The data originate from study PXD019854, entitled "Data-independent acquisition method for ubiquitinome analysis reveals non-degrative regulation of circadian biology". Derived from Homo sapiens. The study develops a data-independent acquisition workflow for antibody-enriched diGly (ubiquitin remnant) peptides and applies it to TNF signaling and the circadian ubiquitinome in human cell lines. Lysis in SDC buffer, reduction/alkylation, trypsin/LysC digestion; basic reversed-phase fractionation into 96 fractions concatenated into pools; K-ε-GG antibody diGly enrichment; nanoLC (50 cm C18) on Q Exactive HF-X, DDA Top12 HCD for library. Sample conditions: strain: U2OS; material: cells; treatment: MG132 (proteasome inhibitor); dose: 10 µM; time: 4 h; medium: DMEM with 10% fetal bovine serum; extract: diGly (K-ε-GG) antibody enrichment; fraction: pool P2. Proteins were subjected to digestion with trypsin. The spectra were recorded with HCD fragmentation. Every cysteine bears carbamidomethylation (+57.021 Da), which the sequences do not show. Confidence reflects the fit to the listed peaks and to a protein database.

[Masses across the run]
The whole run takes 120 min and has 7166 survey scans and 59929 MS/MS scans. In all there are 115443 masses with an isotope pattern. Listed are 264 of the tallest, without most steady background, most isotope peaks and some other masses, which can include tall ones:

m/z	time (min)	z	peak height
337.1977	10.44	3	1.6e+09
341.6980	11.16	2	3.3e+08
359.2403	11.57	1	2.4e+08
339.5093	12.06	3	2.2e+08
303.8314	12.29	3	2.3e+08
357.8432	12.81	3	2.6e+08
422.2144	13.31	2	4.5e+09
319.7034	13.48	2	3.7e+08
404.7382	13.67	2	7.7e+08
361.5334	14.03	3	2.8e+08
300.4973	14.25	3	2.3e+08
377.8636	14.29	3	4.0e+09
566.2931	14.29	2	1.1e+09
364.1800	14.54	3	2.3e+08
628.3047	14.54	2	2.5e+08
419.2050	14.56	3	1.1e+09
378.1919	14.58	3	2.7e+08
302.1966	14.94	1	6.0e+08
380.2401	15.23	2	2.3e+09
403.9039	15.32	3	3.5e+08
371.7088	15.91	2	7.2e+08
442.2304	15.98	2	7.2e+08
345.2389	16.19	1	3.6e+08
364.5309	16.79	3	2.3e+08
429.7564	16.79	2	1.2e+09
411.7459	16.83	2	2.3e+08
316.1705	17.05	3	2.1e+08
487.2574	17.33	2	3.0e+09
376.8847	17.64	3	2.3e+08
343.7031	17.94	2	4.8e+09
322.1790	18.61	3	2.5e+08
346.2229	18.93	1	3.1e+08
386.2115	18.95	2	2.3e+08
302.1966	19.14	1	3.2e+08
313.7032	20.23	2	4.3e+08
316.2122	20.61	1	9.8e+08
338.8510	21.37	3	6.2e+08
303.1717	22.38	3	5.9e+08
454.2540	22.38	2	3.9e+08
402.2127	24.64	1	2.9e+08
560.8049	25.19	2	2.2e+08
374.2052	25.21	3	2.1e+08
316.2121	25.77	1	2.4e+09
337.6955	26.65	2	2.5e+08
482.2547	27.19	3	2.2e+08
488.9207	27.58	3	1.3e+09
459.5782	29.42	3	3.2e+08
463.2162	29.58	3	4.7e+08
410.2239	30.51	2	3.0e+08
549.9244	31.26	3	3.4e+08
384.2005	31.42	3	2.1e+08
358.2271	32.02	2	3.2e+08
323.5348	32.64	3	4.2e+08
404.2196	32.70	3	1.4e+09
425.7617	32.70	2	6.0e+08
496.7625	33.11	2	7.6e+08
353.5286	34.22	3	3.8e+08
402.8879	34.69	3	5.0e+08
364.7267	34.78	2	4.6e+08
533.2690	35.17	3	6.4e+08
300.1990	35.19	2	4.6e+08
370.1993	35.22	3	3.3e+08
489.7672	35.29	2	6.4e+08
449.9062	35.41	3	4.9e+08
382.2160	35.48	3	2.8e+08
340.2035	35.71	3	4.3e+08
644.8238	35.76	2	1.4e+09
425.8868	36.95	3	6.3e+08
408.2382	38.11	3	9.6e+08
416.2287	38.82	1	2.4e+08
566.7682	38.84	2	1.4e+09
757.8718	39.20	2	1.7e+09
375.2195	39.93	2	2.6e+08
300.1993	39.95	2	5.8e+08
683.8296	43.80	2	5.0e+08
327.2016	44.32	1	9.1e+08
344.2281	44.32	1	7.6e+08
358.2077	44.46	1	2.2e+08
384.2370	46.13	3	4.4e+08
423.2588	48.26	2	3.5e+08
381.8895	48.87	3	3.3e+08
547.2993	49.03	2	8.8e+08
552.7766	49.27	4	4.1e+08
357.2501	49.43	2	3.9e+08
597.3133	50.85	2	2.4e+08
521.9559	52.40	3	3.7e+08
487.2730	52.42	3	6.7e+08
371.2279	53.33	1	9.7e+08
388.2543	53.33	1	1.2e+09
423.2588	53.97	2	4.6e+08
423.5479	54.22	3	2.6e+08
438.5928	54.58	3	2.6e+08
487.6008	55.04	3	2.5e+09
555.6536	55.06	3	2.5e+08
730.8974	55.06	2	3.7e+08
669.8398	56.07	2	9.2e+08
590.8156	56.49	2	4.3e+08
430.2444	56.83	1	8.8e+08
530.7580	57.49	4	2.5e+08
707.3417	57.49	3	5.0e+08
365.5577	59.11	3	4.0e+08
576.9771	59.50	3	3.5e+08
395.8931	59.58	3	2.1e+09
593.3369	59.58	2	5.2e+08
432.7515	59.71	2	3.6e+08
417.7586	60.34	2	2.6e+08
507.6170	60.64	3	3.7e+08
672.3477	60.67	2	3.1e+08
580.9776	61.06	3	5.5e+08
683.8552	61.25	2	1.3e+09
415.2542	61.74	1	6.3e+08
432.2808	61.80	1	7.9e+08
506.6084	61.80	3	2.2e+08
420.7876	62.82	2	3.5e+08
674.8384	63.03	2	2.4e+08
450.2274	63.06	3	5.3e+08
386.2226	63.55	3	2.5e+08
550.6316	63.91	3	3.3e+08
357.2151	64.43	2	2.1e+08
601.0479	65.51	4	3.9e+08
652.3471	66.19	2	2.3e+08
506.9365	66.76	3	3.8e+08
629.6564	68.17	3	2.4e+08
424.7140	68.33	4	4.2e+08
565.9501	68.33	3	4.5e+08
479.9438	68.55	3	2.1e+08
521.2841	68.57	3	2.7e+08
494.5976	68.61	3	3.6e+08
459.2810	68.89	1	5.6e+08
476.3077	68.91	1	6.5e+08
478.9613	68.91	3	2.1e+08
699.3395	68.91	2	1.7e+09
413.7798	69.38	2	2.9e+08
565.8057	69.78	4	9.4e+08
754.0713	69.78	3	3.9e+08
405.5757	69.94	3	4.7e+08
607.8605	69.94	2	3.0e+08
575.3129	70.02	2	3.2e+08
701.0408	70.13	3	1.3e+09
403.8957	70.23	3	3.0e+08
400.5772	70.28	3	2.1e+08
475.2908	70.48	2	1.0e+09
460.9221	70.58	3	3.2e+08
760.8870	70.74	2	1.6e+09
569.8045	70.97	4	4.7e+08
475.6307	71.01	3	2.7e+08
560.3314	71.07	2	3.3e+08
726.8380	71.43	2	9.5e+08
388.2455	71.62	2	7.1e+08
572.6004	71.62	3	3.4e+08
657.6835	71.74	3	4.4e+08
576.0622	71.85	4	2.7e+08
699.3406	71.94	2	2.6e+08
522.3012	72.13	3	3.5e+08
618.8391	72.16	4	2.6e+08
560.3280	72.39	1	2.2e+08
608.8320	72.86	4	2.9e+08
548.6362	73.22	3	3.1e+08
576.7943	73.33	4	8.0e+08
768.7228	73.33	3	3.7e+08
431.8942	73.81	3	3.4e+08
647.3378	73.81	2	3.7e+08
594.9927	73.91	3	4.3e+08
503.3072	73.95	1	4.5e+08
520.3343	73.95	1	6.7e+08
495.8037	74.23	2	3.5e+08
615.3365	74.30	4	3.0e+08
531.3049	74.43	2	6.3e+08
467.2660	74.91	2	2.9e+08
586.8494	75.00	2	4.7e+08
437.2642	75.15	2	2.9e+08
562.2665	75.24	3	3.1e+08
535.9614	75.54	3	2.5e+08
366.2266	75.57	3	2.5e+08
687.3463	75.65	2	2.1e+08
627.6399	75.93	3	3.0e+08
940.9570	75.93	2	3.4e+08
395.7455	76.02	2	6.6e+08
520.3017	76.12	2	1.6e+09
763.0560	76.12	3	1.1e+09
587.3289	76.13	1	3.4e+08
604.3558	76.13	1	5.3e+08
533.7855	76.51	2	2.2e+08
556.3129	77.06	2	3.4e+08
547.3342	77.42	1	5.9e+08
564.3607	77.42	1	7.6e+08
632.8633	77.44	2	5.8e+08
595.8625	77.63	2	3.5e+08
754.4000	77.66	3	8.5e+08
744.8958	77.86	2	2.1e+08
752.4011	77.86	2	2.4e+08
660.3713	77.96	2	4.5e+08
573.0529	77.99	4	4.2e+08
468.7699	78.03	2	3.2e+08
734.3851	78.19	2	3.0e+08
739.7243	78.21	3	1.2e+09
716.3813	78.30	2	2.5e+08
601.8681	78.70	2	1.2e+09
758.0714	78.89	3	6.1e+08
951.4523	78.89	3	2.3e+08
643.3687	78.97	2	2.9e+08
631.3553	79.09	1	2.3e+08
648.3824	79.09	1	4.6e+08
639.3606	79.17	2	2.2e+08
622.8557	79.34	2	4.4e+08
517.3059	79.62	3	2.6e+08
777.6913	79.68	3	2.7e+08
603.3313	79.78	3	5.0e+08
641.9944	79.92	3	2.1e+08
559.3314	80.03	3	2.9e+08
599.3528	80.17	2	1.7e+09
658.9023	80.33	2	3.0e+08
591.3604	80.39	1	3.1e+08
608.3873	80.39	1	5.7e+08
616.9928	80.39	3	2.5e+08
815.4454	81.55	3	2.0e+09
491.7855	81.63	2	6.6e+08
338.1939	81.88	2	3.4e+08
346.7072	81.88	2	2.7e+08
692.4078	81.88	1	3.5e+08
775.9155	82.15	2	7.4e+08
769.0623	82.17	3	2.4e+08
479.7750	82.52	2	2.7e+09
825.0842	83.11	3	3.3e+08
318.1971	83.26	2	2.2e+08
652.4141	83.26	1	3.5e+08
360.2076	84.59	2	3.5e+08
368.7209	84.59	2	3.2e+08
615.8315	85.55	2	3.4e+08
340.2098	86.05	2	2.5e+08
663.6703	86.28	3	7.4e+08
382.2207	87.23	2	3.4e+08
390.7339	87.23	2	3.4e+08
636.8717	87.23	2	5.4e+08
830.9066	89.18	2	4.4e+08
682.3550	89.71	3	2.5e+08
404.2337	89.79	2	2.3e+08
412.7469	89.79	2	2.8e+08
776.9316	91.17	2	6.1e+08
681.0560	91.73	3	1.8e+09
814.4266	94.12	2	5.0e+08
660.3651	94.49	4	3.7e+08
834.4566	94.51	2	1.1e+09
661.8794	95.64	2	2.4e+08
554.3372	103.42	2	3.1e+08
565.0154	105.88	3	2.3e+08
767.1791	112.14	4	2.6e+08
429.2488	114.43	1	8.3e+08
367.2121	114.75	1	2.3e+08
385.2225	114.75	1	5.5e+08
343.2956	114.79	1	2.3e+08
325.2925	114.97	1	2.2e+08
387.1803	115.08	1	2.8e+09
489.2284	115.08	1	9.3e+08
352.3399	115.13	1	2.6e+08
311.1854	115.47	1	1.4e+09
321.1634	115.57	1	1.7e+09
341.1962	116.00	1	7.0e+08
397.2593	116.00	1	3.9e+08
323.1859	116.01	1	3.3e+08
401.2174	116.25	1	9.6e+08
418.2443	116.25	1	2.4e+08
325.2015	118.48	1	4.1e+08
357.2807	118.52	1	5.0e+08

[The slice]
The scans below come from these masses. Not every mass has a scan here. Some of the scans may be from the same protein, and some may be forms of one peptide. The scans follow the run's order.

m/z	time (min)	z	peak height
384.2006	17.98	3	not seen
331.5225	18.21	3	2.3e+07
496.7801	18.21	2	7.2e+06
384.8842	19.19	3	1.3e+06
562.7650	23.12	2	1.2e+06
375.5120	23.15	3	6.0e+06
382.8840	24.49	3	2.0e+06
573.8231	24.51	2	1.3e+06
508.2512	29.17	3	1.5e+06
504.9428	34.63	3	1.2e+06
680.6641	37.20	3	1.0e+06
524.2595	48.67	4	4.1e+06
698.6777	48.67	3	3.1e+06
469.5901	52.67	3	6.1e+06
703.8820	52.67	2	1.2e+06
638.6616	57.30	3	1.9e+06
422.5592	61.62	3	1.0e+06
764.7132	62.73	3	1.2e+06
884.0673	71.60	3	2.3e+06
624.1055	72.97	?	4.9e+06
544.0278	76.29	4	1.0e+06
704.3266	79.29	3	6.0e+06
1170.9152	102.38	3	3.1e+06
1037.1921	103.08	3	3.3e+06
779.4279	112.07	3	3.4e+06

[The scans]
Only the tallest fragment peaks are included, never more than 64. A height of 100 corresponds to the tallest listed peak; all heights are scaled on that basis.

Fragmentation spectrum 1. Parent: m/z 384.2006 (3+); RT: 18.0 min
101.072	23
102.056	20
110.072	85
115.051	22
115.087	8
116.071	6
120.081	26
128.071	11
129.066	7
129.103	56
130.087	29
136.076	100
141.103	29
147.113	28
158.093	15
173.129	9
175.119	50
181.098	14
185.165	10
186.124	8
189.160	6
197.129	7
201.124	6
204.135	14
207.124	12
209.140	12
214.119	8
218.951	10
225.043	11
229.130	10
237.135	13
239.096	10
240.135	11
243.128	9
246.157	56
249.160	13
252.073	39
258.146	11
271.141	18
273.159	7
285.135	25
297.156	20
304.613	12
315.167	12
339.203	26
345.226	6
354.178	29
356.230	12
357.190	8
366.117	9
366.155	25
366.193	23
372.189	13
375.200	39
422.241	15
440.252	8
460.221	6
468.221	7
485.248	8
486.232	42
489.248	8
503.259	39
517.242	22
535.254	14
Shortlist:
1. EK[+114.0429]YIQEAR, firm
Fragment annotation:
101.072 → imm Q
102.056 → a1
136.076 → imm Y
158.093 → y1-NH3
175.119 → y1
229.130 → y2-NH3
243.128 → y4-H2O^2
246.157 → y2
354.178 → b2-H2O
357.190 → y3-H2O
372.189 → b2
375.200 → y3
485.248 → y4-H2O
486.232 → y4-NH3
503.259 → y4
517.242 → b3-H2O
535.254 → b3

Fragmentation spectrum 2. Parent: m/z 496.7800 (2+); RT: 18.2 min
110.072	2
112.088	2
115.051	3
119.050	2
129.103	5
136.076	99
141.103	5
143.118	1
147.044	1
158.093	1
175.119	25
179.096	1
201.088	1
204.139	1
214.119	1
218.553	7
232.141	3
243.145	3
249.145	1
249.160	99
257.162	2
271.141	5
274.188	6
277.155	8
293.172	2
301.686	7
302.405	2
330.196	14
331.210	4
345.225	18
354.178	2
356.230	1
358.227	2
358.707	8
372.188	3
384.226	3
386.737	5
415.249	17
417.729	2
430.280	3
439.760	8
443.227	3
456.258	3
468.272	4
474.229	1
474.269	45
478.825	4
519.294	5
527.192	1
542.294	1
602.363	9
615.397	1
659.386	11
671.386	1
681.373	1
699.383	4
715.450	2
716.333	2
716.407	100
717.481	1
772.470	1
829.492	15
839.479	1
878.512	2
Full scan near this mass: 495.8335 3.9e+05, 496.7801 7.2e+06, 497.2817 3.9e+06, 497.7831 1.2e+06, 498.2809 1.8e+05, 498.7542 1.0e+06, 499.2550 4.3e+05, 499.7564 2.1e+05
Shortlist:
1. YIK[+114.0429]EAVR, firm
Fragment annotation:
112.088 → imm R-NH3
136.076 → imm Y
158.093 → y1-NH3
175.119 → y1
201.088 → int(EA)
249.160 → a2
257.162 → y2-NH3
274.188 → y2
277.155 → b2
345.225 → y3
354.178 → int(K[+114.0429]E-H2O)
356.230 → int(IK[+114.0429])
358.707 → y5^2
372.188 → int(K[+114.0429]E)
415.249 → y6^2
443.227 → int(K[+114.0429]EA)
456.258 → y4-H2O
474.269 → y4
519.294 → b3
542.294 → int(K[+114.0429]EAV)
699.383 → y5-NH3
716.407 → y5
829.492 → y6

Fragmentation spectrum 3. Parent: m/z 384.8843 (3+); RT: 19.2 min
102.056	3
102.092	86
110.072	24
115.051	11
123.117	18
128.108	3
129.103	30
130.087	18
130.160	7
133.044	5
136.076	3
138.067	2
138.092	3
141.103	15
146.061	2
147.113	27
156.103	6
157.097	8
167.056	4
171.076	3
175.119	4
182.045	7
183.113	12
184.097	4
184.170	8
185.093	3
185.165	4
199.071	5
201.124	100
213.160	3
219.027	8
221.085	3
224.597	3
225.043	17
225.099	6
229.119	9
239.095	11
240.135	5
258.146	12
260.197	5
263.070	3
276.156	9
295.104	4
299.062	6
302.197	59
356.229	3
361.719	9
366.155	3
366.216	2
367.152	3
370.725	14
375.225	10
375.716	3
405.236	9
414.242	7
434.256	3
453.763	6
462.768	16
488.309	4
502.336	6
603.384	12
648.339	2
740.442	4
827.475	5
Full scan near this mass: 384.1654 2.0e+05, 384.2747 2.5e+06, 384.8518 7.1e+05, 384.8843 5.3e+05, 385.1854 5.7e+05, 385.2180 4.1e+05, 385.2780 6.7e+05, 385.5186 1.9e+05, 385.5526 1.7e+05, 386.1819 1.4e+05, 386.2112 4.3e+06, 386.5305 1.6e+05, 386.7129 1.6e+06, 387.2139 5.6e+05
Shortlist:
1. DLPSHTK[+114.0429]IK, firm
Fragment annotation:
110.072 → imm H
129.103 → y1-H2O
130.087 → y1-NH3
147.113 → y1
157.097 → int(PS-CO)
185.093 → int(PS)
201.124 → a2
225.099 → int(SH)
229.119 → b2
260.197 → y2
302.197 → y4^2
356.229 → int(K[+114.0429]I)
361.719 → y5-H2O^2
370.725 → y5^2
405.236 → y6-H2O^2
414.242 → y6^2
453.763 → y7-H2O^2
462.768 → y7^2
502.336 → y3
603.384 → y4
740.442 → y5
827.475 → y6

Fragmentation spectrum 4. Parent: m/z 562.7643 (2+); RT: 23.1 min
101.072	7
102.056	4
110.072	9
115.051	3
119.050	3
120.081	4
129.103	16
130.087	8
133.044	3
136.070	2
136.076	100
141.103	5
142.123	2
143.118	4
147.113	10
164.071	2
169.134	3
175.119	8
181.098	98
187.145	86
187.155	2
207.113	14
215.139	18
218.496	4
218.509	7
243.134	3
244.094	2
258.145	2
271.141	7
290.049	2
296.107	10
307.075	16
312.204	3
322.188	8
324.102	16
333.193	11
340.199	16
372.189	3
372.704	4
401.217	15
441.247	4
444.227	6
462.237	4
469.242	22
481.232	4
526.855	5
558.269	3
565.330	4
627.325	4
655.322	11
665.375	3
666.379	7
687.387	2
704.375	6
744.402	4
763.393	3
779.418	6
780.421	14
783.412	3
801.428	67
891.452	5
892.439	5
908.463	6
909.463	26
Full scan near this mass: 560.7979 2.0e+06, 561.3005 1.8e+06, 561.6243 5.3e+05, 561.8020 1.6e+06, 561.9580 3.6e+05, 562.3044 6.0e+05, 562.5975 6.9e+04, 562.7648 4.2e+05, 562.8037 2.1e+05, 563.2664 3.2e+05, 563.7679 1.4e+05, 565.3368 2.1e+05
Shortlist:
1. YCPK[+114.0429]EWK, firm
Fragment annotation:
102.056 → imm E
129.103 → y1-H2O
130.087 → y1-NH3
133.044 → imm C(cam)
136.076 → imm Y
147.113 → y1
296.107 → a2
324.102 → b2
333.193 → y2
401.217 → y5^2
444.227 → y3-H2O
462.237 → y3
469.242 → int(PK[+114.0429]E)
481.232 → y6^2
558.269 → int(K[+114.0429]EW)
655.322 → int(PK[+114.0429]EW)
704.375 → y4
783.412 → y5-H2O
801.428 → y5

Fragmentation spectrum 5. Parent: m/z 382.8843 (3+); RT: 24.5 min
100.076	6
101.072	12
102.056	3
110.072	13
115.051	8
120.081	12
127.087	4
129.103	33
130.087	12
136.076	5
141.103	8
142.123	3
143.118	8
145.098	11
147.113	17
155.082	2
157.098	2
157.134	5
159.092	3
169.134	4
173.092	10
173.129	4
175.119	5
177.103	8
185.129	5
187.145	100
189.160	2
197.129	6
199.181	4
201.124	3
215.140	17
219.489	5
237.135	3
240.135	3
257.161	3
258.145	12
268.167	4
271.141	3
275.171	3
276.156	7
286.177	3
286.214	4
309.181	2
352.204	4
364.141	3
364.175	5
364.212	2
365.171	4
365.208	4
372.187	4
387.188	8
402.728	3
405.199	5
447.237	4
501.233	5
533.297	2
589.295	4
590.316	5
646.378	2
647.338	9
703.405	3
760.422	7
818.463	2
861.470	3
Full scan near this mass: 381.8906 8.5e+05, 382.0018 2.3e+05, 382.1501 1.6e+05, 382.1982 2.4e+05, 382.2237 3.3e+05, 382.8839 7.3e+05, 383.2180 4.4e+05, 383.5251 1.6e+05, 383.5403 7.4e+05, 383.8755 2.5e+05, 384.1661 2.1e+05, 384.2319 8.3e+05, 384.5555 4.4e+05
Shortlist:
1. TLATLK[+114.0429]EEK, firm
Fragment annotation:
102.056 → imm E
129.103 → y1-H2O
130.087 → y1-NH3
145.098 → int(AT-CO)
147.113 → y1
155.082 → int(AT-H2O)
157.134 → int(LA-CO)
173.092 → int(AT)
185.129 → int(LA)
187.145 → a2
197.129 → b2-H2O
215.140 → b2
258.145 → y2-H2O
268.167 → b3-H2O
276.156 → y2
286.177 → b3
372.187 → int(K[+114.0429]E)
387.188 → y3-H2O
405.199 → y3
501.233 → int(K[+114.0429]EE)
647.338 → y4
760.422 → y5
861.470 → y6

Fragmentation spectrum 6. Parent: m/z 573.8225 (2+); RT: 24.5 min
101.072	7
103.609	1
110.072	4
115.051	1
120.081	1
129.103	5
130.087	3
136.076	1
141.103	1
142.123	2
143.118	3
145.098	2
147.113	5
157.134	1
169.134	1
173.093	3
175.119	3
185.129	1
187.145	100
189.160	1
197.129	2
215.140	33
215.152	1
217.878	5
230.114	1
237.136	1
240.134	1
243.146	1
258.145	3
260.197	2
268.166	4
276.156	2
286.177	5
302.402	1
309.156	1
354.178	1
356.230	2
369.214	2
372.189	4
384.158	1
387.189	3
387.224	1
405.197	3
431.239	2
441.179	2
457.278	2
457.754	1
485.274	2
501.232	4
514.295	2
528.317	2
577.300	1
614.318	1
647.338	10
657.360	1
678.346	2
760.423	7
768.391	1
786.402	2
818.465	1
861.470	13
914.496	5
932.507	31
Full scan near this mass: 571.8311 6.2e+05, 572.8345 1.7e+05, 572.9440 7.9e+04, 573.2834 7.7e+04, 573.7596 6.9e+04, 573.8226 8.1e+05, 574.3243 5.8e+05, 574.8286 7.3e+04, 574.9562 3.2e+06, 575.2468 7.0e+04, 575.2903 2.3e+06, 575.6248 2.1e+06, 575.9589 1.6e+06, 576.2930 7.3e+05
Same neutral mass as scan 5, at another charge and at about the same time. The peaks in common include that scan's b2, b3, y1, y2, y3, y4, y5 and y6.
Shortlist:
1. TLATLK[+114.0429]EEK, firm
Fragment annotation:
129.103 → y1-H2O
130.087 → y1-NH3
145.098 → int(AT-CO)
147.113 → y1
157.134 → int(LA-CO)
173.093 → int(AT)
185.129 → int(LA)
187.145 → a2
197.129 → b2-H2O
215.140 → b2
258.145 → y2-H2O
268.166 → b3-H2O
276.156 → y2
286.177 → b3
354.178 → int(K[+114.0429]E-H2O)
356.230 → int(LK[+114.0429])
369.214 → b4-H2O
372.189 → int(K[+114.0429]E)
387.189 → y3-H2O
387.224 → b4
405.197 → y3
431.239 → y6^2
457.278 → int(TLK[+114.0429])
457.754 → y7-H2O^2
485.274 → int(LK[+114.0429]E)
501.232 → int(K[+114.0429]EE)
514.295 → y8-H2O^2
528.317 → int(ATLK[+114.0429])
614.318 → int(LK[+114.0429]EE)
647.338 → y4
760.423 → y5
861.470 → y6
914.496 → y7-H2O
932.507 → y7

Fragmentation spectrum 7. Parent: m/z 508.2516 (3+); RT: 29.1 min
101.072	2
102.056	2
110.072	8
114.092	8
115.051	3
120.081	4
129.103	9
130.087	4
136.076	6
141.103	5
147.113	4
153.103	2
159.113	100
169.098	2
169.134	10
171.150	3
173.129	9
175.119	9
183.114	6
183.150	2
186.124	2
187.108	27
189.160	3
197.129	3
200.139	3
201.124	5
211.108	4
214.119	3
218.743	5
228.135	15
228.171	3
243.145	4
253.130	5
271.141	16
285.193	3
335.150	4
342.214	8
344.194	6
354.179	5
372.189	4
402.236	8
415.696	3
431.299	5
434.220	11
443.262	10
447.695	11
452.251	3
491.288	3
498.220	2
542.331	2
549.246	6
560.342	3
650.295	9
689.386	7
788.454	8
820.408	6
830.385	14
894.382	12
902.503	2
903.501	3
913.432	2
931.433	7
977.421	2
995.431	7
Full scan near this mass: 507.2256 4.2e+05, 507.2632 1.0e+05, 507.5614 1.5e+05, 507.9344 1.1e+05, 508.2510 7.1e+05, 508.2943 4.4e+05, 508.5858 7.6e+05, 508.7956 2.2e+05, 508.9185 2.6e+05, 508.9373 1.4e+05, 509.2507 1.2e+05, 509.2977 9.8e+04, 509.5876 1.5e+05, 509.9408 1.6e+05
Shortlist:
1. SVVK[+114.0429]TPM[+15.9949]TDVCR, firm
Fragment annotation:
159.113 → a2
169.098 → b2-H2O
175.119 → y1
187.108 → b2
335.150 → y2
342.214 → int(VK[+114.0429])
344.194 → int(K[+114.0429]T)
415.696 → y7-CH4SO^2
434.220 → y3
443.262 → int(VK[+114.0429]T)
447.695 → y7^2
498.220 → y8^2
542.331 → int(VVK[+114.0429]T)
549.246 → y4
650.295 → y5
830.385 → y7-CH4SO
894.382 → y7
931.433 → y8-CH4SO
977.421 → y8-H2O
995.431 → y8

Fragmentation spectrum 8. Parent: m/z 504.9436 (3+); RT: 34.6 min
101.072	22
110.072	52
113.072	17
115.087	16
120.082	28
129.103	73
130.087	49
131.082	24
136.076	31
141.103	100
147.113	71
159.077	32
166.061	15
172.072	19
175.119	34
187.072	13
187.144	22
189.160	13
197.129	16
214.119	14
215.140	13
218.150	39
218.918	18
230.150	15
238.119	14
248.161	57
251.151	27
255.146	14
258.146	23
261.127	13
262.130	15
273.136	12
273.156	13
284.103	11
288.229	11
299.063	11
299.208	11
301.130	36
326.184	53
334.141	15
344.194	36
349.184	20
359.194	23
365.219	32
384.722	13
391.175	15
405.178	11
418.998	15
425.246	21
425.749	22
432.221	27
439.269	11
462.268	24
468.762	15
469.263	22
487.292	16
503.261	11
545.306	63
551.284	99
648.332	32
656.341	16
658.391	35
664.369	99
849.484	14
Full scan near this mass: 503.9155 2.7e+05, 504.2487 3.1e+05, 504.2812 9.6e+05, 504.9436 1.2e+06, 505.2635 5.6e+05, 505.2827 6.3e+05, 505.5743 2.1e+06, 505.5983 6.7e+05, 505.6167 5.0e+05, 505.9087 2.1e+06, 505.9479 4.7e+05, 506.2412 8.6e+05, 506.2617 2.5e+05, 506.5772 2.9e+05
Shortlist:
1. K[+114.0429]VQEGAQILQER, good
Fragment annotation:
101.072 → imm Q
175.119 → y1
273.156 → y4^2
384.722 → y6-H2O^2
432.221 → y3
545.306 → y4
656.341 → b5
658.391 → y5

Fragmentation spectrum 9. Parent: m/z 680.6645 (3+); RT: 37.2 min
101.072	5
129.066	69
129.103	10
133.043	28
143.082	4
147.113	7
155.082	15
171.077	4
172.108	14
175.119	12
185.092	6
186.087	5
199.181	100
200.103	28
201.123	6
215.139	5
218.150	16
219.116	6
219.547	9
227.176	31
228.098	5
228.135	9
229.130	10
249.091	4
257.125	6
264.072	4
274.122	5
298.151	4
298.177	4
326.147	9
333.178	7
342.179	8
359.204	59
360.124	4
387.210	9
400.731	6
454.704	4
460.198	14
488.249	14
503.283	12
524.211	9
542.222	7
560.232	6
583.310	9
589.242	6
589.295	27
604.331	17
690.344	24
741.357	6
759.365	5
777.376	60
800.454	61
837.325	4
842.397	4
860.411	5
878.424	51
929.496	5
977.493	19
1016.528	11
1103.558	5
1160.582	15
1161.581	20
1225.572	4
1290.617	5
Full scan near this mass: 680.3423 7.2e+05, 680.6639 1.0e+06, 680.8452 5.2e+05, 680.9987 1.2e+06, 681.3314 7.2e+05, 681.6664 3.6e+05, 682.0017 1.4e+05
Shortlist:
1. LLCGK[+114.0429]ETM[+15.9949]VTSTTEPSR, firm
Fragment annotation:
133.043 → imm C(cam)
175.119 → y1
185.092 → int(PS)
199.181 → a2
201.123 → int(VT)
227.176 → b2
249.091 → int(TM[+15.9949])
274.122 → int(LC)
342.179 → y3-NH3
359.204 → y3
387.210 → b3
460.198 → int(CGK[+114.0429])
488.249 → y4
589.242 → int(CGK[+114.0429]E)
589.295 → y5
690.344 → y6
759.365 → y7-H2O
777.376 → y7
860.411 → y8-H2O
878.424 → y8
977.493 → y9
1161.581 → y11-CH4SO
1225.572 → y11
1290.617 → y12-CH4SO

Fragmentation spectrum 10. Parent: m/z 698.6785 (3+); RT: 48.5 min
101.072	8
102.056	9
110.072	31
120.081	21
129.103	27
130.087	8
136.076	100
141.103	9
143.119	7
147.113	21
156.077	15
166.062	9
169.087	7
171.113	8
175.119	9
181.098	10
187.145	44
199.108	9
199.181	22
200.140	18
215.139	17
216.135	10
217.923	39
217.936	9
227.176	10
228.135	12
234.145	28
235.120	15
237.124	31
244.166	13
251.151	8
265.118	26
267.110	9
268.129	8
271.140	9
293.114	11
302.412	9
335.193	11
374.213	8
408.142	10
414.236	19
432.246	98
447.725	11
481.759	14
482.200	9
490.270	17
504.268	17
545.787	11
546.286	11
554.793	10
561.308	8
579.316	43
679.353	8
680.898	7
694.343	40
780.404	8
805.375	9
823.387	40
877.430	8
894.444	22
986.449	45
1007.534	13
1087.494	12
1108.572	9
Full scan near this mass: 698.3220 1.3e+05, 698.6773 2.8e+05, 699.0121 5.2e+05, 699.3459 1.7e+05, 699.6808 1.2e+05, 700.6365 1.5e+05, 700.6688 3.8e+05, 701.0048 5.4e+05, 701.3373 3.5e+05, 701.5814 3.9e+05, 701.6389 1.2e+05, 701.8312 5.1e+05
Shortlist:
1. GK[+114.0429]IHETNLTYEDFPTSK, firm
Fragment annotation:
102.056 → imm E
110.072 → imm H
120.081 → imm F
129.103 → y1-H2O
130.087 → y1-NH3
136.076 → imm Y
147.113 → y1
171.113 → int(PT-CO)
181.098 → int(PT-H2O)
187.145 → int(LT-CO)
199.108 → int(PT)
200.140 → int(NL-CO)
215.139 → int(LT)
216.135 → y2-H2O
228.135 → int(NL)
234.145 → y2
237.124 → int(TY-CO)
251.151 → int(IH)
265.118 → int(TY)
267.110 → int(HE)
293.114 → int(YE)
335.193 → y3
408.142 → int(YED)
414.236 → y4-H2O
432.246 → y4
447.725 → b7^2
482.200 → int(HETN)
504.268 → b8^2
545.787 → b9-H2O^2
546.286 → b9-H2O^2 iso1
554.793 → b9^2
561.308 → y5-H2O
579.316 → y5
679.353 → b5
694.343 → y6
780.404 → b6
805.375 → y7-H2O
823.387 → y7
894.444 → b7
986.449 → y8
1007.534 → b8
1087.494 → y9
1108.572 → b9

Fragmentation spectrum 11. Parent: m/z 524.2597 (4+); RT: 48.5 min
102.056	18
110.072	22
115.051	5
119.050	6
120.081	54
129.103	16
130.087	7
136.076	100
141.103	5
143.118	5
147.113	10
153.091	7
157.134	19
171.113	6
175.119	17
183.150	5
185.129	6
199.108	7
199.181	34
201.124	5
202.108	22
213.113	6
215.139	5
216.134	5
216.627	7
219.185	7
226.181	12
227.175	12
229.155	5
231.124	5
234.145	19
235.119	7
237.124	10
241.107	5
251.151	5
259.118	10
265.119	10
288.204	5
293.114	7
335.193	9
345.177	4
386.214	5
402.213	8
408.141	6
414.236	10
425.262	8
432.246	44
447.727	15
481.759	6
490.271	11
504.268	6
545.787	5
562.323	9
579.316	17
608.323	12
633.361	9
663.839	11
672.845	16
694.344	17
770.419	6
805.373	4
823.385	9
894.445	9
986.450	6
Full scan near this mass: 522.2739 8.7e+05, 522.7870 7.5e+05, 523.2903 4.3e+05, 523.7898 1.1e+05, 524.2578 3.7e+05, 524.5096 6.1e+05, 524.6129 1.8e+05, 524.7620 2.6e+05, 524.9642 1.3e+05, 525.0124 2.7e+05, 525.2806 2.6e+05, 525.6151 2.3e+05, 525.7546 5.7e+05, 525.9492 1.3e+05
The same neutral mass as scan 10, in a different charge state and at about the same time. Shared peaks include that scan's y1, y2, y3, y4, y5, y6, y7 and y8.
Shortlist:
1. GK[+114.0429]IHETNLTYEDFPTSK, firm
Fragment annotation:
102.056 → imm E
110.072 → imm H
120.081 → imm F
129.103 → y1-H2O
130.087 → y1-NH3
136.076 → imm Y
147.113 → y1
171.113 → int(PT-CO)
199.108 → int(PT)
215.139 → int(LT)
216.134 → y2-H2O
216.627 → y4^2
234.145 → y2
237.124 → int(TY-CO)
251.151 → int(IH)
265.119 → int(TY)
293.114 → int(YE)
335.193 → y3
408.141 → int(YED)
414.236 → y4-H2O
432.246 → y4
447.727 → b7^2
504.268 → b8^2
545.787 → b9-H2O^2
579.316 → y5
694.344 → y6
805.373 → y7-H2O
823.385 → y7
894.445 → b7
986.450 → y8

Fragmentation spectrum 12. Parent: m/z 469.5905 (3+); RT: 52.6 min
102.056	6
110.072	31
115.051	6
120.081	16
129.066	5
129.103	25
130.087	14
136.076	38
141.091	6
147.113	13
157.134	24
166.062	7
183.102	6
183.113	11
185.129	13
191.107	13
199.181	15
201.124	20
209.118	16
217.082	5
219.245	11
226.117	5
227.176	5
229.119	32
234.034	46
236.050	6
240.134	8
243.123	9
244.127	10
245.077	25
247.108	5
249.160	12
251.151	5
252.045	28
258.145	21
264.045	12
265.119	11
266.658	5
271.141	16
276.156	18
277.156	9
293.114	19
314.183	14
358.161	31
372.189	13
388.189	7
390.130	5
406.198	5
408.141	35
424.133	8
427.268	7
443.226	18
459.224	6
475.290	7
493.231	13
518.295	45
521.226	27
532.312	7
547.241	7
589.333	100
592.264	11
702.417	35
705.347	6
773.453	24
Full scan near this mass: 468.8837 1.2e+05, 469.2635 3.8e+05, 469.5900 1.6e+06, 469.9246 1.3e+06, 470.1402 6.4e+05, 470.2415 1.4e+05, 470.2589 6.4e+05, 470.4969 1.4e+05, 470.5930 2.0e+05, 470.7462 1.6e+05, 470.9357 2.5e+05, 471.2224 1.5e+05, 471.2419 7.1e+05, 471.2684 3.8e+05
Shortlist:
1. LDEYIAIAK[+114.0429]EK, firm
Fragment annotation:
102.056 → imm E
129.103 → y1-H2O
130.087 → y1-NH3
136.076 → imm Y
147.113 → y1
157.134 → int(IA-CO)
185.129 → int(IA)
201.124 → a2
217.082 → int(DE-CO)
229.119 → b2
245.077 → int(DE)
249.160 → int(YI-CO)
258.145 → y2-H2O
265.119 → int(EY-CO)
276.156 → y2
277.156 → int(YI)
293.114 → int(EY)
314.183 → int(AK[+114.0429])
358.161 → b3
372.189 → int(K[+114.0429]E)
388.189 → int(EYI-H2O)
390.130 → int(DEY-H2O)
406.198 → int(EYI)
408.141 → int(DEY)
427.268 → int(IAK[+114.0429])
443.226 → int(AK[+114.0429]E)
493.231 → a4
518.295 → y3
521.226 → b4
589.333 → y4
702.417 → y5
705.347 → b6
773.453 → y6

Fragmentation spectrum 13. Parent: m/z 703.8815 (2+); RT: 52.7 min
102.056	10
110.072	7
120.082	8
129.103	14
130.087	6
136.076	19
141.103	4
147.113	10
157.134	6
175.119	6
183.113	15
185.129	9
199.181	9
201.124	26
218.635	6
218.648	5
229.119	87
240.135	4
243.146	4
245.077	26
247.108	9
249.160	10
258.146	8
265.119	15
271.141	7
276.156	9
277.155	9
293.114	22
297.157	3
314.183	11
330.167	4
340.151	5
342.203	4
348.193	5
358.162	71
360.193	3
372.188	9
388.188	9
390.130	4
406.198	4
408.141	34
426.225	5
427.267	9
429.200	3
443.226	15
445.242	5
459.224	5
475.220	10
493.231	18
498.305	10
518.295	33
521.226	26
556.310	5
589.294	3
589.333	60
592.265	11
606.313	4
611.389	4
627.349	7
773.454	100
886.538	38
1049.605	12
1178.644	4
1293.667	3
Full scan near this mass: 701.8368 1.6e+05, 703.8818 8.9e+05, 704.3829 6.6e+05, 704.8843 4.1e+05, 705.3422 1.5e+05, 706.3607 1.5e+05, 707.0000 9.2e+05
The same neutral mass as scan 12, in a different charge state and at about the same time. The peaks in common include scan 12's b2, b3, b4, y1, y2, y3, y4 and y6.
Shortlist:
1. LDEYIAIAK[+114.0429]EK, firm
Fragment annotation:
102.056 → imm E
129.103 → y1-H2O
130.087 → y1-NH3
136.076 → imm Y
147.113 → y1
157.134 → int(IA-CO)
185.129 → int(IA)
201.124 → a2
229.119 → b2
245.077 → int(DE)
249.160 → int(YI-CO)
258.146 → y2-H2O
265.119 → int(EY-CO)
276.156 → y2
277.155 → int(YI)
293.114 → int(EY)
314.183 → int(AK[+114.0429])
330.167 → a3
340.151 → b3-H2O
348.193 → int(YIA)
358.162 → b3
372.188 → int(K[+114.0429]E)
388.188 → int(EYI-H2O)
390.130 → int(DEY-H2O)
406.198 → int(EYI)
408.141 → int(DEY)
427.267 → int(IAK[+114.0429])
443.226 → int(AK[+114.0429]E)
493.231 → a4
498.305 → int(AIAK[+114.0429])
518.295 → y3
521.226 → b4
556.310 → int(IAK[+114.0429]E)
589.333 → y4
773.454 → y6
886.538 → y7
1049.605 → y8
1178.644 → y9
1293.667 → y10

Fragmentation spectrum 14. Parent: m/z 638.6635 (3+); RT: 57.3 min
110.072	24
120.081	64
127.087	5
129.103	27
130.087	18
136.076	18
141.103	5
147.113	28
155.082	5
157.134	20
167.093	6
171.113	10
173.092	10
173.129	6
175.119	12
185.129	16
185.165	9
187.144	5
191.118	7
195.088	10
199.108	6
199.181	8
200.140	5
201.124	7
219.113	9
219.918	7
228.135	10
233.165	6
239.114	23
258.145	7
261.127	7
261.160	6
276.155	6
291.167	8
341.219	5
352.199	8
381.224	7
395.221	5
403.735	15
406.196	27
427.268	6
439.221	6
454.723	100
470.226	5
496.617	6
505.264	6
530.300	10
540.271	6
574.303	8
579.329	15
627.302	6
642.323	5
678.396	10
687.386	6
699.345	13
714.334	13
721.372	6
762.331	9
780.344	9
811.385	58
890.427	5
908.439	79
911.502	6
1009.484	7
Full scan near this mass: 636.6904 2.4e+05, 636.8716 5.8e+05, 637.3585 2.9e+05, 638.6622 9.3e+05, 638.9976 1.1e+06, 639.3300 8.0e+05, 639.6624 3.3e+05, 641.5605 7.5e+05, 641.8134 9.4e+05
Shortlist:
1. IAK[+114.0429]M[+15.9949]LFATPPSSTYEK, firm
Fragment annotation:
120.081 → imm F
129.103 → y1-H2O
130.087 → y1-NH3
136.076 → imm Y
147.113 → y1
155.082 → int(AT-H2O)
157.134 → a2
171.113 → int(TP-CO)
173.092 → int(AT)
185.129 → b2
191.118 → int(FA-CO)
199.108 → int(TP)
219.113 → int(FA)
233.165 → int(LF-CO)
258.145 → y2-H2O
261.127 → int(M[+15.9949]L)
261.160 → int(LF)
276.155 → y2
406.196 → y7^2
427.268 → b3
439.221 → y3
454.723 → y8^2
470.226 → int(PPSST)
540.271 → y4
574.303 → b4
627.302 → y5
687.386 → b5
714.334 → y6
811.385 → y7
890.427 → y8-H2O
908.439 → y8
1009.484 → y9

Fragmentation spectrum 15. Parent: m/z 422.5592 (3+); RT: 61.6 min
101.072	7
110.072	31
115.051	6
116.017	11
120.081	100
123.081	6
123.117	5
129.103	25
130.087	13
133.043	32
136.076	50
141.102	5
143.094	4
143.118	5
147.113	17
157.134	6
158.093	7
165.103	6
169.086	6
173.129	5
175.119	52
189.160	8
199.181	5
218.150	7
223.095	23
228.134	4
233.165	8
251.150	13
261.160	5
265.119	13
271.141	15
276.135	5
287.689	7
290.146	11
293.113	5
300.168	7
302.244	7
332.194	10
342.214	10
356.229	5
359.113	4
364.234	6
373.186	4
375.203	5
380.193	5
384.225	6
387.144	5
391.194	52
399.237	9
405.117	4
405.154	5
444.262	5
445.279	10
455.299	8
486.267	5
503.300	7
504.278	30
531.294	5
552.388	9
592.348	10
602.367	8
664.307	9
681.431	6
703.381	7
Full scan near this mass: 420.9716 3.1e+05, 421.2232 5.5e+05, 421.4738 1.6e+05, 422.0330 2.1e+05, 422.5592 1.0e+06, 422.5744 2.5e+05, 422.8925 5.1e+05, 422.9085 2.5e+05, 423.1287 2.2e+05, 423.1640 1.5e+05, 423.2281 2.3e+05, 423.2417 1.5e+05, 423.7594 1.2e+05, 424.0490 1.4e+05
Shortlist:
1. VK[+114.0429]LFCLTDR, good
Fragment annotation:
120.081 → imm F
133.043 → imm C(cam)
158.093 → y1-NH3
175.119 → y1
290.146 → y2
342.214 → b2
373.186 → y3-H2O
391.194 → y3
455.299 → b3
486.267 → y4-H2O
503.300 → int(K[+114.0429]LF)
504.278 → y4
602.367 → b4
664.307 → y5

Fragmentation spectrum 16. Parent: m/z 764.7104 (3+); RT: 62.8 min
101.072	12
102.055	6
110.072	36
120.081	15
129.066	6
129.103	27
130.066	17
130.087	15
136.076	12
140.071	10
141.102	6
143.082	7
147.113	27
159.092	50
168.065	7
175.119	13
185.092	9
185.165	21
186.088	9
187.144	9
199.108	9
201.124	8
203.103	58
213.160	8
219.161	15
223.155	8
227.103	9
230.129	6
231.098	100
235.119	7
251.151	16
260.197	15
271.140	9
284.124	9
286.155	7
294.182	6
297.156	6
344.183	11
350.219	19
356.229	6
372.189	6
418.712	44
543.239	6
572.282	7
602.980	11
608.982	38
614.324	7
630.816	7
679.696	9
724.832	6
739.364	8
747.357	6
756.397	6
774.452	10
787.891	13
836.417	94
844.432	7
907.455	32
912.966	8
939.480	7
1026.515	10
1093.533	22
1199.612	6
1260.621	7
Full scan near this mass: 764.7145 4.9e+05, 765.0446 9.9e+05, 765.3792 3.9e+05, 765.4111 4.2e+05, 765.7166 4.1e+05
Shortlist:
1. TELSGNK[+114.0429]AGQVWAPEGSTAFK, good
Fragment annotation:
101.072 → imm Q
102.055 → imm E
120.081 → imm F
129.066 → int(AG)
129.103 → y1-H2O
130.087 → y1-NH3
147.113 → y1
159.092 → imm W
186.088 → int(GQ)
199.108 → int(PE-CO)
201.124 → int(LS)
203.103 → a2
227.103 → int(PE)
231.098 → b2
284.124 → int(PEG)
286.155 → int(VW)
294.182 → y2
344.183 → b3
372.189 → int(LSGN)
418.712 → y8^2
543.239 → int(PEGSTA)
739.364 → y7
836.417 → y8
907.455 → y9
1093.533 → y10
1199.612 → b11

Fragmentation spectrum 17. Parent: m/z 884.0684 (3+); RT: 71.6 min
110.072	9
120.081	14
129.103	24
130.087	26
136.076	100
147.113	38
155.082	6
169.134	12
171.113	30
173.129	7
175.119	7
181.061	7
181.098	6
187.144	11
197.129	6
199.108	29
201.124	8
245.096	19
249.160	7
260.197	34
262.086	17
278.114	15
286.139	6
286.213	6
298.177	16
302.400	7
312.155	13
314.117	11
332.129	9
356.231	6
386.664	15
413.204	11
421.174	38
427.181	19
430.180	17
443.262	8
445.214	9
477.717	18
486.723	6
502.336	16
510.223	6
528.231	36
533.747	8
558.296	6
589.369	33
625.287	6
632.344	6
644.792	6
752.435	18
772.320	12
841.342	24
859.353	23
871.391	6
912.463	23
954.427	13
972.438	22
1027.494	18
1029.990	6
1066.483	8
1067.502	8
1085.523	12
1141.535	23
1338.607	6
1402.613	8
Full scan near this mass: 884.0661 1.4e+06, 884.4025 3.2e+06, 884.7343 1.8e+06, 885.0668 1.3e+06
Shortlist:
1. TPVDDPM[+15.9949]SLLYNM[+15.9949]NDCYSK[+114.0429]LK, firm
Fragment annotation:
129.103 → y1-H2O
130.087 → y1-NH3
136.076 → imm Y
147.113 → y1
169.134 → int(PV-CO)
171.113 → a2
173.129 → int(SL-CO)
181.098 → b2-H2O
197.129 → int(PV)
199.108 → b2
201.124 → int(SL)
245.096 → int(PM[+15.9949])
260.197 → y2
262.086 → int(NM[+15.9949])
278.114 → int(YN)
298.177 → b3
312.155 → int(PVD)
314.117 → int(PM[+15.9949]S-H2O)
332.129 → int(PM[+15.9949]S)
356.231 → int(K[+114.0429]L)
413.204 → b4
427.181 → int(PVDD)
443.262 → int(SK[+114.0429]L)
445.214 → int(PM[+15.9949]SL)
502.336 → y3
510.223 → b5-H2O
528.231 → b5
558.296 → int(PM[+15.9949]SLL)
589.369 → y4
625.287 → b6
644.792 → y9^2
752.435 → y5
772.320 → b7
841.342 → b8-H2O
859.353 → b8
912.463 → y6
954.427 → b9-H2O
972.438 → b9
1027.494 → y7
1067.502 → b10-H2O
1085.523 → b10
1141.535 → y8
1338.607 → y10-CH4SO
1402.613 → y10

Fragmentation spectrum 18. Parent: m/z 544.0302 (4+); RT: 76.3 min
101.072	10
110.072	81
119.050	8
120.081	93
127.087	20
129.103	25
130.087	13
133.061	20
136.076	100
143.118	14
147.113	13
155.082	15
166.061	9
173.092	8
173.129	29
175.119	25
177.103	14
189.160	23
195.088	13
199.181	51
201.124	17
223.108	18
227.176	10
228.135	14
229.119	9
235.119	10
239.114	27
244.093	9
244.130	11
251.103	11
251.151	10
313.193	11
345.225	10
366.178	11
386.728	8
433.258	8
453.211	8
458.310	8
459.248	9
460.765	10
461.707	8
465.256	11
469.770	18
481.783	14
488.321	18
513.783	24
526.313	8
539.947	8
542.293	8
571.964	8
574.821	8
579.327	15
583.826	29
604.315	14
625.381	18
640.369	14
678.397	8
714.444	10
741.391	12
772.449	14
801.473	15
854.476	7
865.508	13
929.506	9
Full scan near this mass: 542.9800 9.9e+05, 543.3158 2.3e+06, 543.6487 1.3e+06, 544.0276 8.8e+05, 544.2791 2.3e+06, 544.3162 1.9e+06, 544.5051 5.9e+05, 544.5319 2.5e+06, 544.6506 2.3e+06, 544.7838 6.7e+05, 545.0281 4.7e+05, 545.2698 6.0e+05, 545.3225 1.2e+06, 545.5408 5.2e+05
Shortlist:
1. EASK[+114.0429]GIDQFGPPM[+15.9949]IIHFR, tentative
2. LLFSAGYWDNSIQVMSLTK, speculative
Fragment annotation under the best match:
101.072 → imm Q
110.072 → imm H
120.081 → imm F
173.092 → a2
175.119 → y1
433.258 → y7-CH4SO^2
459.248 → y3
465.256 → y7^2
481.783 → y8-CH4SO^2
513.783 → y8^2
542.293 → y9^2
865.508 → y7-CH4SO
929.506 → y7

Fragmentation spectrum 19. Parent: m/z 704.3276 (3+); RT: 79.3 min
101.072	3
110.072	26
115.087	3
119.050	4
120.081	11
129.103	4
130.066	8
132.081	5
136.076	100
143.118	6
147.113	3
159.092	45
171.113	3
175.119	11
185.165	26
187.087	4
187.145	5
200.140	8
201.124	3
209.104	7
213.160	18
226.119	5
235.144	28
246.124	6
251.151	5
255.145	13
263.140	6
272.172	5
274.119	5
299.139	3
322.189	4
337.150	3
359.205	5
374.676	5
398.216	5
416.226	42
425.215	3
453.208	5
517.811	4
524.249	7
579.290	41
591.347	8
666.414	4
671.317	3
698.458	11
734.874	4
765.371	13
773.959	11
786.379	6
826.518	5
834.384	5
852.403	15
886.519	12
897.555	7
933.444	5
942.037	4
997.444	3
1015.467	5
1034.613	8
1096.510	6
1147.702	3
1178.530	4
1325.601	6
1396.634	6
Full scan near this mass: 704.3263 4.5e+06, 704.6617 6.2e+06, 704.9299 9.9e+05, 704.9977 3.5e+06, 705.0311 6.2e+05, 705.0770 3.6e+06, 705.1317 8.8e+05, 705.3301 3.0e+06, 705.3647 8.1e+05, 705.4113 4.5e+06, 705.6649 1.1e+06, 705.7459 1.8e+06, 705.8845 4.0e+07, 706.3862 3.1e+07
Shortlist:
1. VYSDLHAFYYSWYGSPR, firm
Fragment annotation:
110.072 → imm H
120.081 → imm F
136.076 → imm Y
159.092 → imm W
175.119 → y1
209.104 → int(HA)
235.144 → a2
246.124 → int(SW-CO)
251.151 → int(LH)
255.145 → y2-NH3
263.140 → b2
272.172 → y2
274.119 → int(SW)
322.189 → int(LHA)
359.205 → y3
374.676 → y6-NH3^2
398.216 → y4-H2O
416.226 → y4
453.208 → int(SDLH)
579.290 → y5
765.371 → y6
786.379 → b7
834.384 → y7-H2O
852.403 → y7
933.444 → b8
1015.467 → y8
1096.510 → b9
1178.530 → y9
1325.601 → y10
1396.634 → y11

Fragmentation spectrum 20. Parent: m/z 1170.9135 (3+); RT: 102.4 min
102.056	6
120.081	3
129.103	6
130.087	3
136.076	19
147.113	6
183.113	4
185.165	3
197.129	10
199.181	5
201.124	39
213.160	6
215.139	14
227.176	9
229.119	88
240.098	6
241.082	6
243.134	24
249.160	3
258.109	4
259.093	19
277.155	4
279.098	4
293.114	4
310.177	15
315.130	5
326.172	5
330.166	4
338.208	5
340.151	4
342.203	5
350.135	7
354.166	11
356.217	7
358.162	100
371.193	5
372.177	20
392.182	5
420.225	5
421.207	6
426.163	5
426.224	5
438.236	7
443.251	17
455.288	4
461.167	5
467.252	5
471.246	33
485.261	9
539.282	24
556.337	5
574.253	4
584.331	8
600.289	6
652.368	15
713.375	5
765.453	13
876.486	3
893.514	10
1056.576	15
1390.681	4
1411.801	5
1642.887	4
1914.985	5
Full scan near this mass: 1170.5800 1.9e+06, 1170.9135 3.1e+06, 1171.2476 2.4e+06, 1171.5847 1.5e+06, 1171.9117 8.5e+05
Shortlist:
1. VEEILEQADYLYESGETEK[+114.0429]LYQLLTQYK as its M+1 isotope, firm
Fragment annotation:
102.056 → imm E
129.103 → y1-H2O
130.087 → y1-NH3
136.076 → imm Y
147.113 → y1
197.129 → int(LT-H2O)
199.181 → int(IL-CO)
201.124 → a2
215.139 → int(LT)
227.176 → int(IL)
229.119 → b2
240.098 → int(EQ-H2O)
241.082 → int(EE-H2O)
243.134 → int(EI)
249.160 → int(YL-CO)
258.109 → int(EQ)
259.093 → int(EE)
277.155 → int(YL)
279.098 → int(DY)
293.114 → int(YE)
310.177 → y2
315.130 → int(QAD)
330.166 → a3
338.208 → int(EIL-H2O)
340.151 → b3-H2O
350.135 → int(ADY)
354.166 → int(EEI-H2O)
356.217 → int(EIL)
358.162 → b3
371.193 → int(LEQ)
372.177 → int(EEI)
392.182 → int(DYL)
420.225 → y3-H2O
421.207 → y3-NH3
438.236 → y3
443.251 → a4
471.246 → b4
485.261 → int(EEIL)
539.282 → y4
556.337 → a5
584.331 → b5
652.368 → y5
713.375 → b6
765.453 → y6
876.486 → y7-NH3
893.514 → y7
1056.576 → y8
1390.681 → y22-NH3^2
1411.801 → y10
1914.985 → y15

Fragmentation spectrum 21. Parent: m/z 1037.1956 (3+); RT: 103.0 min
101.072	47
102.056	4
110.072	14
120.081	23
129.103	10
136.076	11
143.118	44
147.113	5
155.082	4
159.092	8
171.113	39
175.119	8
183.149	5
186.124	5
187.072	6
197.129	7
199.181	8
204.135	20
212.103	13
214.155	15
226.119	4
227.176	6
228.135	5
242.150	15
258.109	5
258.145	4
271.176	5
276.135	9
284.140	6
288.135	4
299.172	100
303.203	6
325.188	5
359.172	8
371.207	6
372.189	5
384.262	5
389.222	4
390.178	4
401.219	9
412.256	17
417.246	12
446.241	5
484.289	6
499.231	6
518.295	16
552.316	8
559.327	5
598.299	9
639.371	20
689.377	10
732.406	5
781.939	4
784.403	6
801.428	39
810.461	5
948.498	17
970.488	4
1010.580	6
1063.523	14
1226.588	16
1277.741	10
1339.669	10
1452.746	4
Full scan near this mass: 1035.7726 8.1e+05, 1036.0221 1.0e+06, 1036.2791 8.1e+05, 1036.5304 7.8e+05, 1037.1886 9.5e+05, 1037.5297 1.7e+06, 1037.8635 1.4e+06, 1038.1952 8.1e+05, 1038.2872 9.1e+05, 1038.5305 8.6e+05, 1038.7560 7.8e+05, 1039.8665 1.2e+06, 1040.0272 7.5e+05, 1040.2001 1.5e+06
Shortlist:
1. GIQIFQNLDEEK[+114.0429]QLLYDFPWTNVGK, firm
Fragment annotation:
101.072 → imm Q
102.056 → imm E
120.081 → imm F
129.103 → y1-H2O
136.076 → imm Y
143.118 → a2
147.113 → y1
159.092 → imm W
171.113 → b2
186.124 → y2-H2O
199.181 → int(LL-CO)
204.135 → y2
214.155 → int(IQ-CO)
227.176 → int(LL)
228.135 → int(NL)
242.150 → int(IQ)
271.176 → a3
276.135 → int(FQ)
284.140 → int(PW)
288.135 → int(WT)
299.172 → b3
303.203 → y3
371.207 → int(K[+114.0429]Q)
372.189 → int(EK[+114.0429])
384.262 → a4
389.222 → int(QIF)
390.178 → int(FQN)
401.219 → y7^2
412.256 → b4
417.246 → y4
484.289 → int(K[+114.0429]QL)
499.231 → int(PWTN)
518.295 → y5
559.327 → b5
598.299 → int(PWTNV)
784.403 → b7-NH3
801.428 → b7
948.498 → y8
1063.523 → y9
1226.588 → y10
1339.669 → y11
1452.746 → y12

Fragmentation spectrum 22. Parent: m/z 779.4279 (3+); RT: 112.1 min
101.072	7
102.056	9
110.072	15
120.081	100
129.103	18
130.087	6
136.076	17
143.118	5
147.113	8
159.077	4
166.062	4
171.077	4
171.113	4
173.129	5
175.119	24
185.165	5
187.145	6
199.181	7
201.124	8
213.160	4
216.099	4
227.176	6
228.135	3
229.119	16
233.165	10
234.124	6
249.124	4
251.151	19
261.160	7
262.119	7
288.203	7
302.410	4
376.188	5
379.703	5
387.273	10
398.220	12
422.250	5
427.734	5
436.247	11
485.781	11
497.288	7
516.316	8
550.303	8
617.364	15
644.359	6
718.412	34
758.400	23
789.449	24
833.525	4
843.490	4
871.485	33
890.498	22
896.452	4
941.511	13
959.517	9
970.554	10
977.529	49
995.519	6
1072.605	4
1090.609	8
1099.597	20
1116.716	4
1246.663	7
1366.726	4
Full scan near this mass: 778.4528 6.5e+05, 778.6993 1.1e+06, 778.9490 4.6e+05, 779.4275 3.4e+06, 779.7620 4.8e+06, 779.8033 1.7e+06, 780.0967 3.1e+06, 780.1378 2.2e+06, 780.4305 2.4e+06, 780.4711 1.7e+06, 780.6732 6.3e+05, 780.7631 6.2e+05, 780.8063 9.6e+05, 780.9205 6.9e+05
Shortlist:
1. LHFVFNIVEFLSTATTEVLR, firm
Fragment annotation:
102.056 → imm E
110.072 → imm H
120.081 → imm F
173.129 → int(LS-CO)
175.119 → y1
185.165 → int(IV-CO)
201.124 → int(LS)
213.160 → int(IV)
228.135 → int(NI)
229.119 → int(VE)
233.165 → int(FL-CO)
234.124 → int(FN-CO)
251.151 → b2
261.160 → int(FL)
262.119 → int(FN)
288.203 → y2
376.188 → int(VEF)
379.703 → b6^2
387.273 → y3
398.220 → b3
427.734 → b7-NH3^2
436.247 → b7^2
485.781 → b8^2
497.288 → b4
516.316 → y4
550.303 → b9^2
617.364 → y5
644.359 → b5
718.412 → y6
758.400 → b6
789.449 → y7
843.490 → a7
871.485 → b7
890.498 → y8
959.517 → y9-H2O
970.554 → b8
977.529 → y9
1072.605 → y10-H2O
1090.609 → y10
1099.597 → b9
1246.663 → b10
1366.726 → y12

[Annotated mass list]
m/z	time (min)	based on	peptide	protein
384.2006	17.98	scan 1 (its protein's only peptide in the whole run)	EK[+114.0429]YIQEAR	DENND5A (rests on one peptide)
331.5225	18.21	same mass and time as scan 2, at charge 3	YIK[+114.0429]EAVR	FRMD6
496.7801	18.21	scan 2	YIK[+114.0429]EAVR	FRMD6
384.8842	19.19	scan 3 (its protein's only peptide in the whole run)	DLPSHTK[+114.0429]IK	CWC15 (rests on one peptide)
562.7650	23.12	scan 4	YCPK[+114.0429]EWK	FRMD6
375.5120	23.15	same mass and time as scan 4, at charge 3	YCPK[+114.0429]EWK	FRMD6
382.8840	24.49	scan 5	TLATLK[+114.0429]EEK	MTRR
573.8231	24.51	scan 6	TLATLK[+114.0429]EEK	MTRR
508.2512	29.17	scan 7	SVVK[+114.0429]TPM[+15.9949]TDVCR	LAMB1
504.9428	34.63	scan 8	K[+114.0429]VQEGAQILQER	TRIM62
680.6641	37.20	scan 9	LLCGK[+114.0429]ETM[+15.9949]VTSTTEPSR	PRKCSH
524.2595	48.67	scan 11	GK[+114.0429]IHETNLTYEDFPTSK	TRIM62
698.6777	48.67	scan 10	GK[+114.0429]IHETNLTYEDFPTSK	TRIM62
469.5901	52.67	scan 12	LDEYIAIAK[+114.0429]EK	RCOR1 (or a close relative)
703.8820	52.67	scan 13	LDEYIAIAK[+114.0429]EK	RCOR1 (or a close relative)
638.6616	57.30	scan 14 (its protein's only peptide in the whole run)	IAK[+114.0429]M[+15.9949]LFATPPSSTYEK	RMDN1 (rests on one peptide)
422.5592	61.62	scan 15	VK[+114.0429]LFCLTDR	TRIM62
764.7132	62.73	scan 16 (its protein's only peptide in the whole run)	TELSGNK[+114.0429]AGQVWAPEGSTAFK	ALG9 (rests on one peptide)
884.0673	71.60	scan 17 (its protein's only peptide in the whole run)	TPVDDPM[+15.9949]SLLYNM[+15.9949]NDCYSK[+114.0429]LK	ID2 (rests on one peptide)
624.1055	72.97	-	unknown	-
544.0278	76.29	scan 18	EASK[+114.0429]GIDQFGPPM[+15.9949]IIHFR (only a guess)	a variant or close relative of FRMD6, if the peptide is right
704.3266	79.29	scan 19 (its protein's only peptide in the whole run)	VYSDLHAFYYSWYGSPR	MANEAL (rests on one peptide)
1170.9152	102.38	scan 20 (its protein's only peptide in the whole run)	VEEILEQADYLYESGETEK[+114.0429]LYQLLTQYK as its M+1 isotope	RMDN1 (rests on one peptide)
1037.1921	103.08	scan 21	GIQIFQNLDEEK[+114.0429]QLLYDFPWTNVGK	FRMD6
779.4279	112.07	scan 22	LHFVFNIVEFLSTATTEVLR	MTRR

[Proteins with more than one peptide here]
- Scans 2, 4 and 21: 3 peptides of FERM domain-containing protein 6 (FRMD6, Q96NE9). These scans cover residues 79-85, 219-225 and 255-279 of its 622 residues. Scan 18 may belong here too.
- Scans 5, 6 and 22: 2 peptides of Methionine synthase reductase (MTRR, Q9UBK8). These scans cover residues 466-485 and 682-690 of its 698 residues.
- Scans 8, 10, 11 and 15: 3 peptides of E3 ubiquitin-protein ligase TRIM62 (TRIM62, Q9BVG3). These scans cover residues 99-107, 224-235 and 257-273 of its 475 residues.
- Scans 14 and 20: 2 peptides of Regulator of microtubule dynamics protein 1 (RMDN1, Q96DB5). These scans cover residues 83-110 and 228-243 of its 314 residues.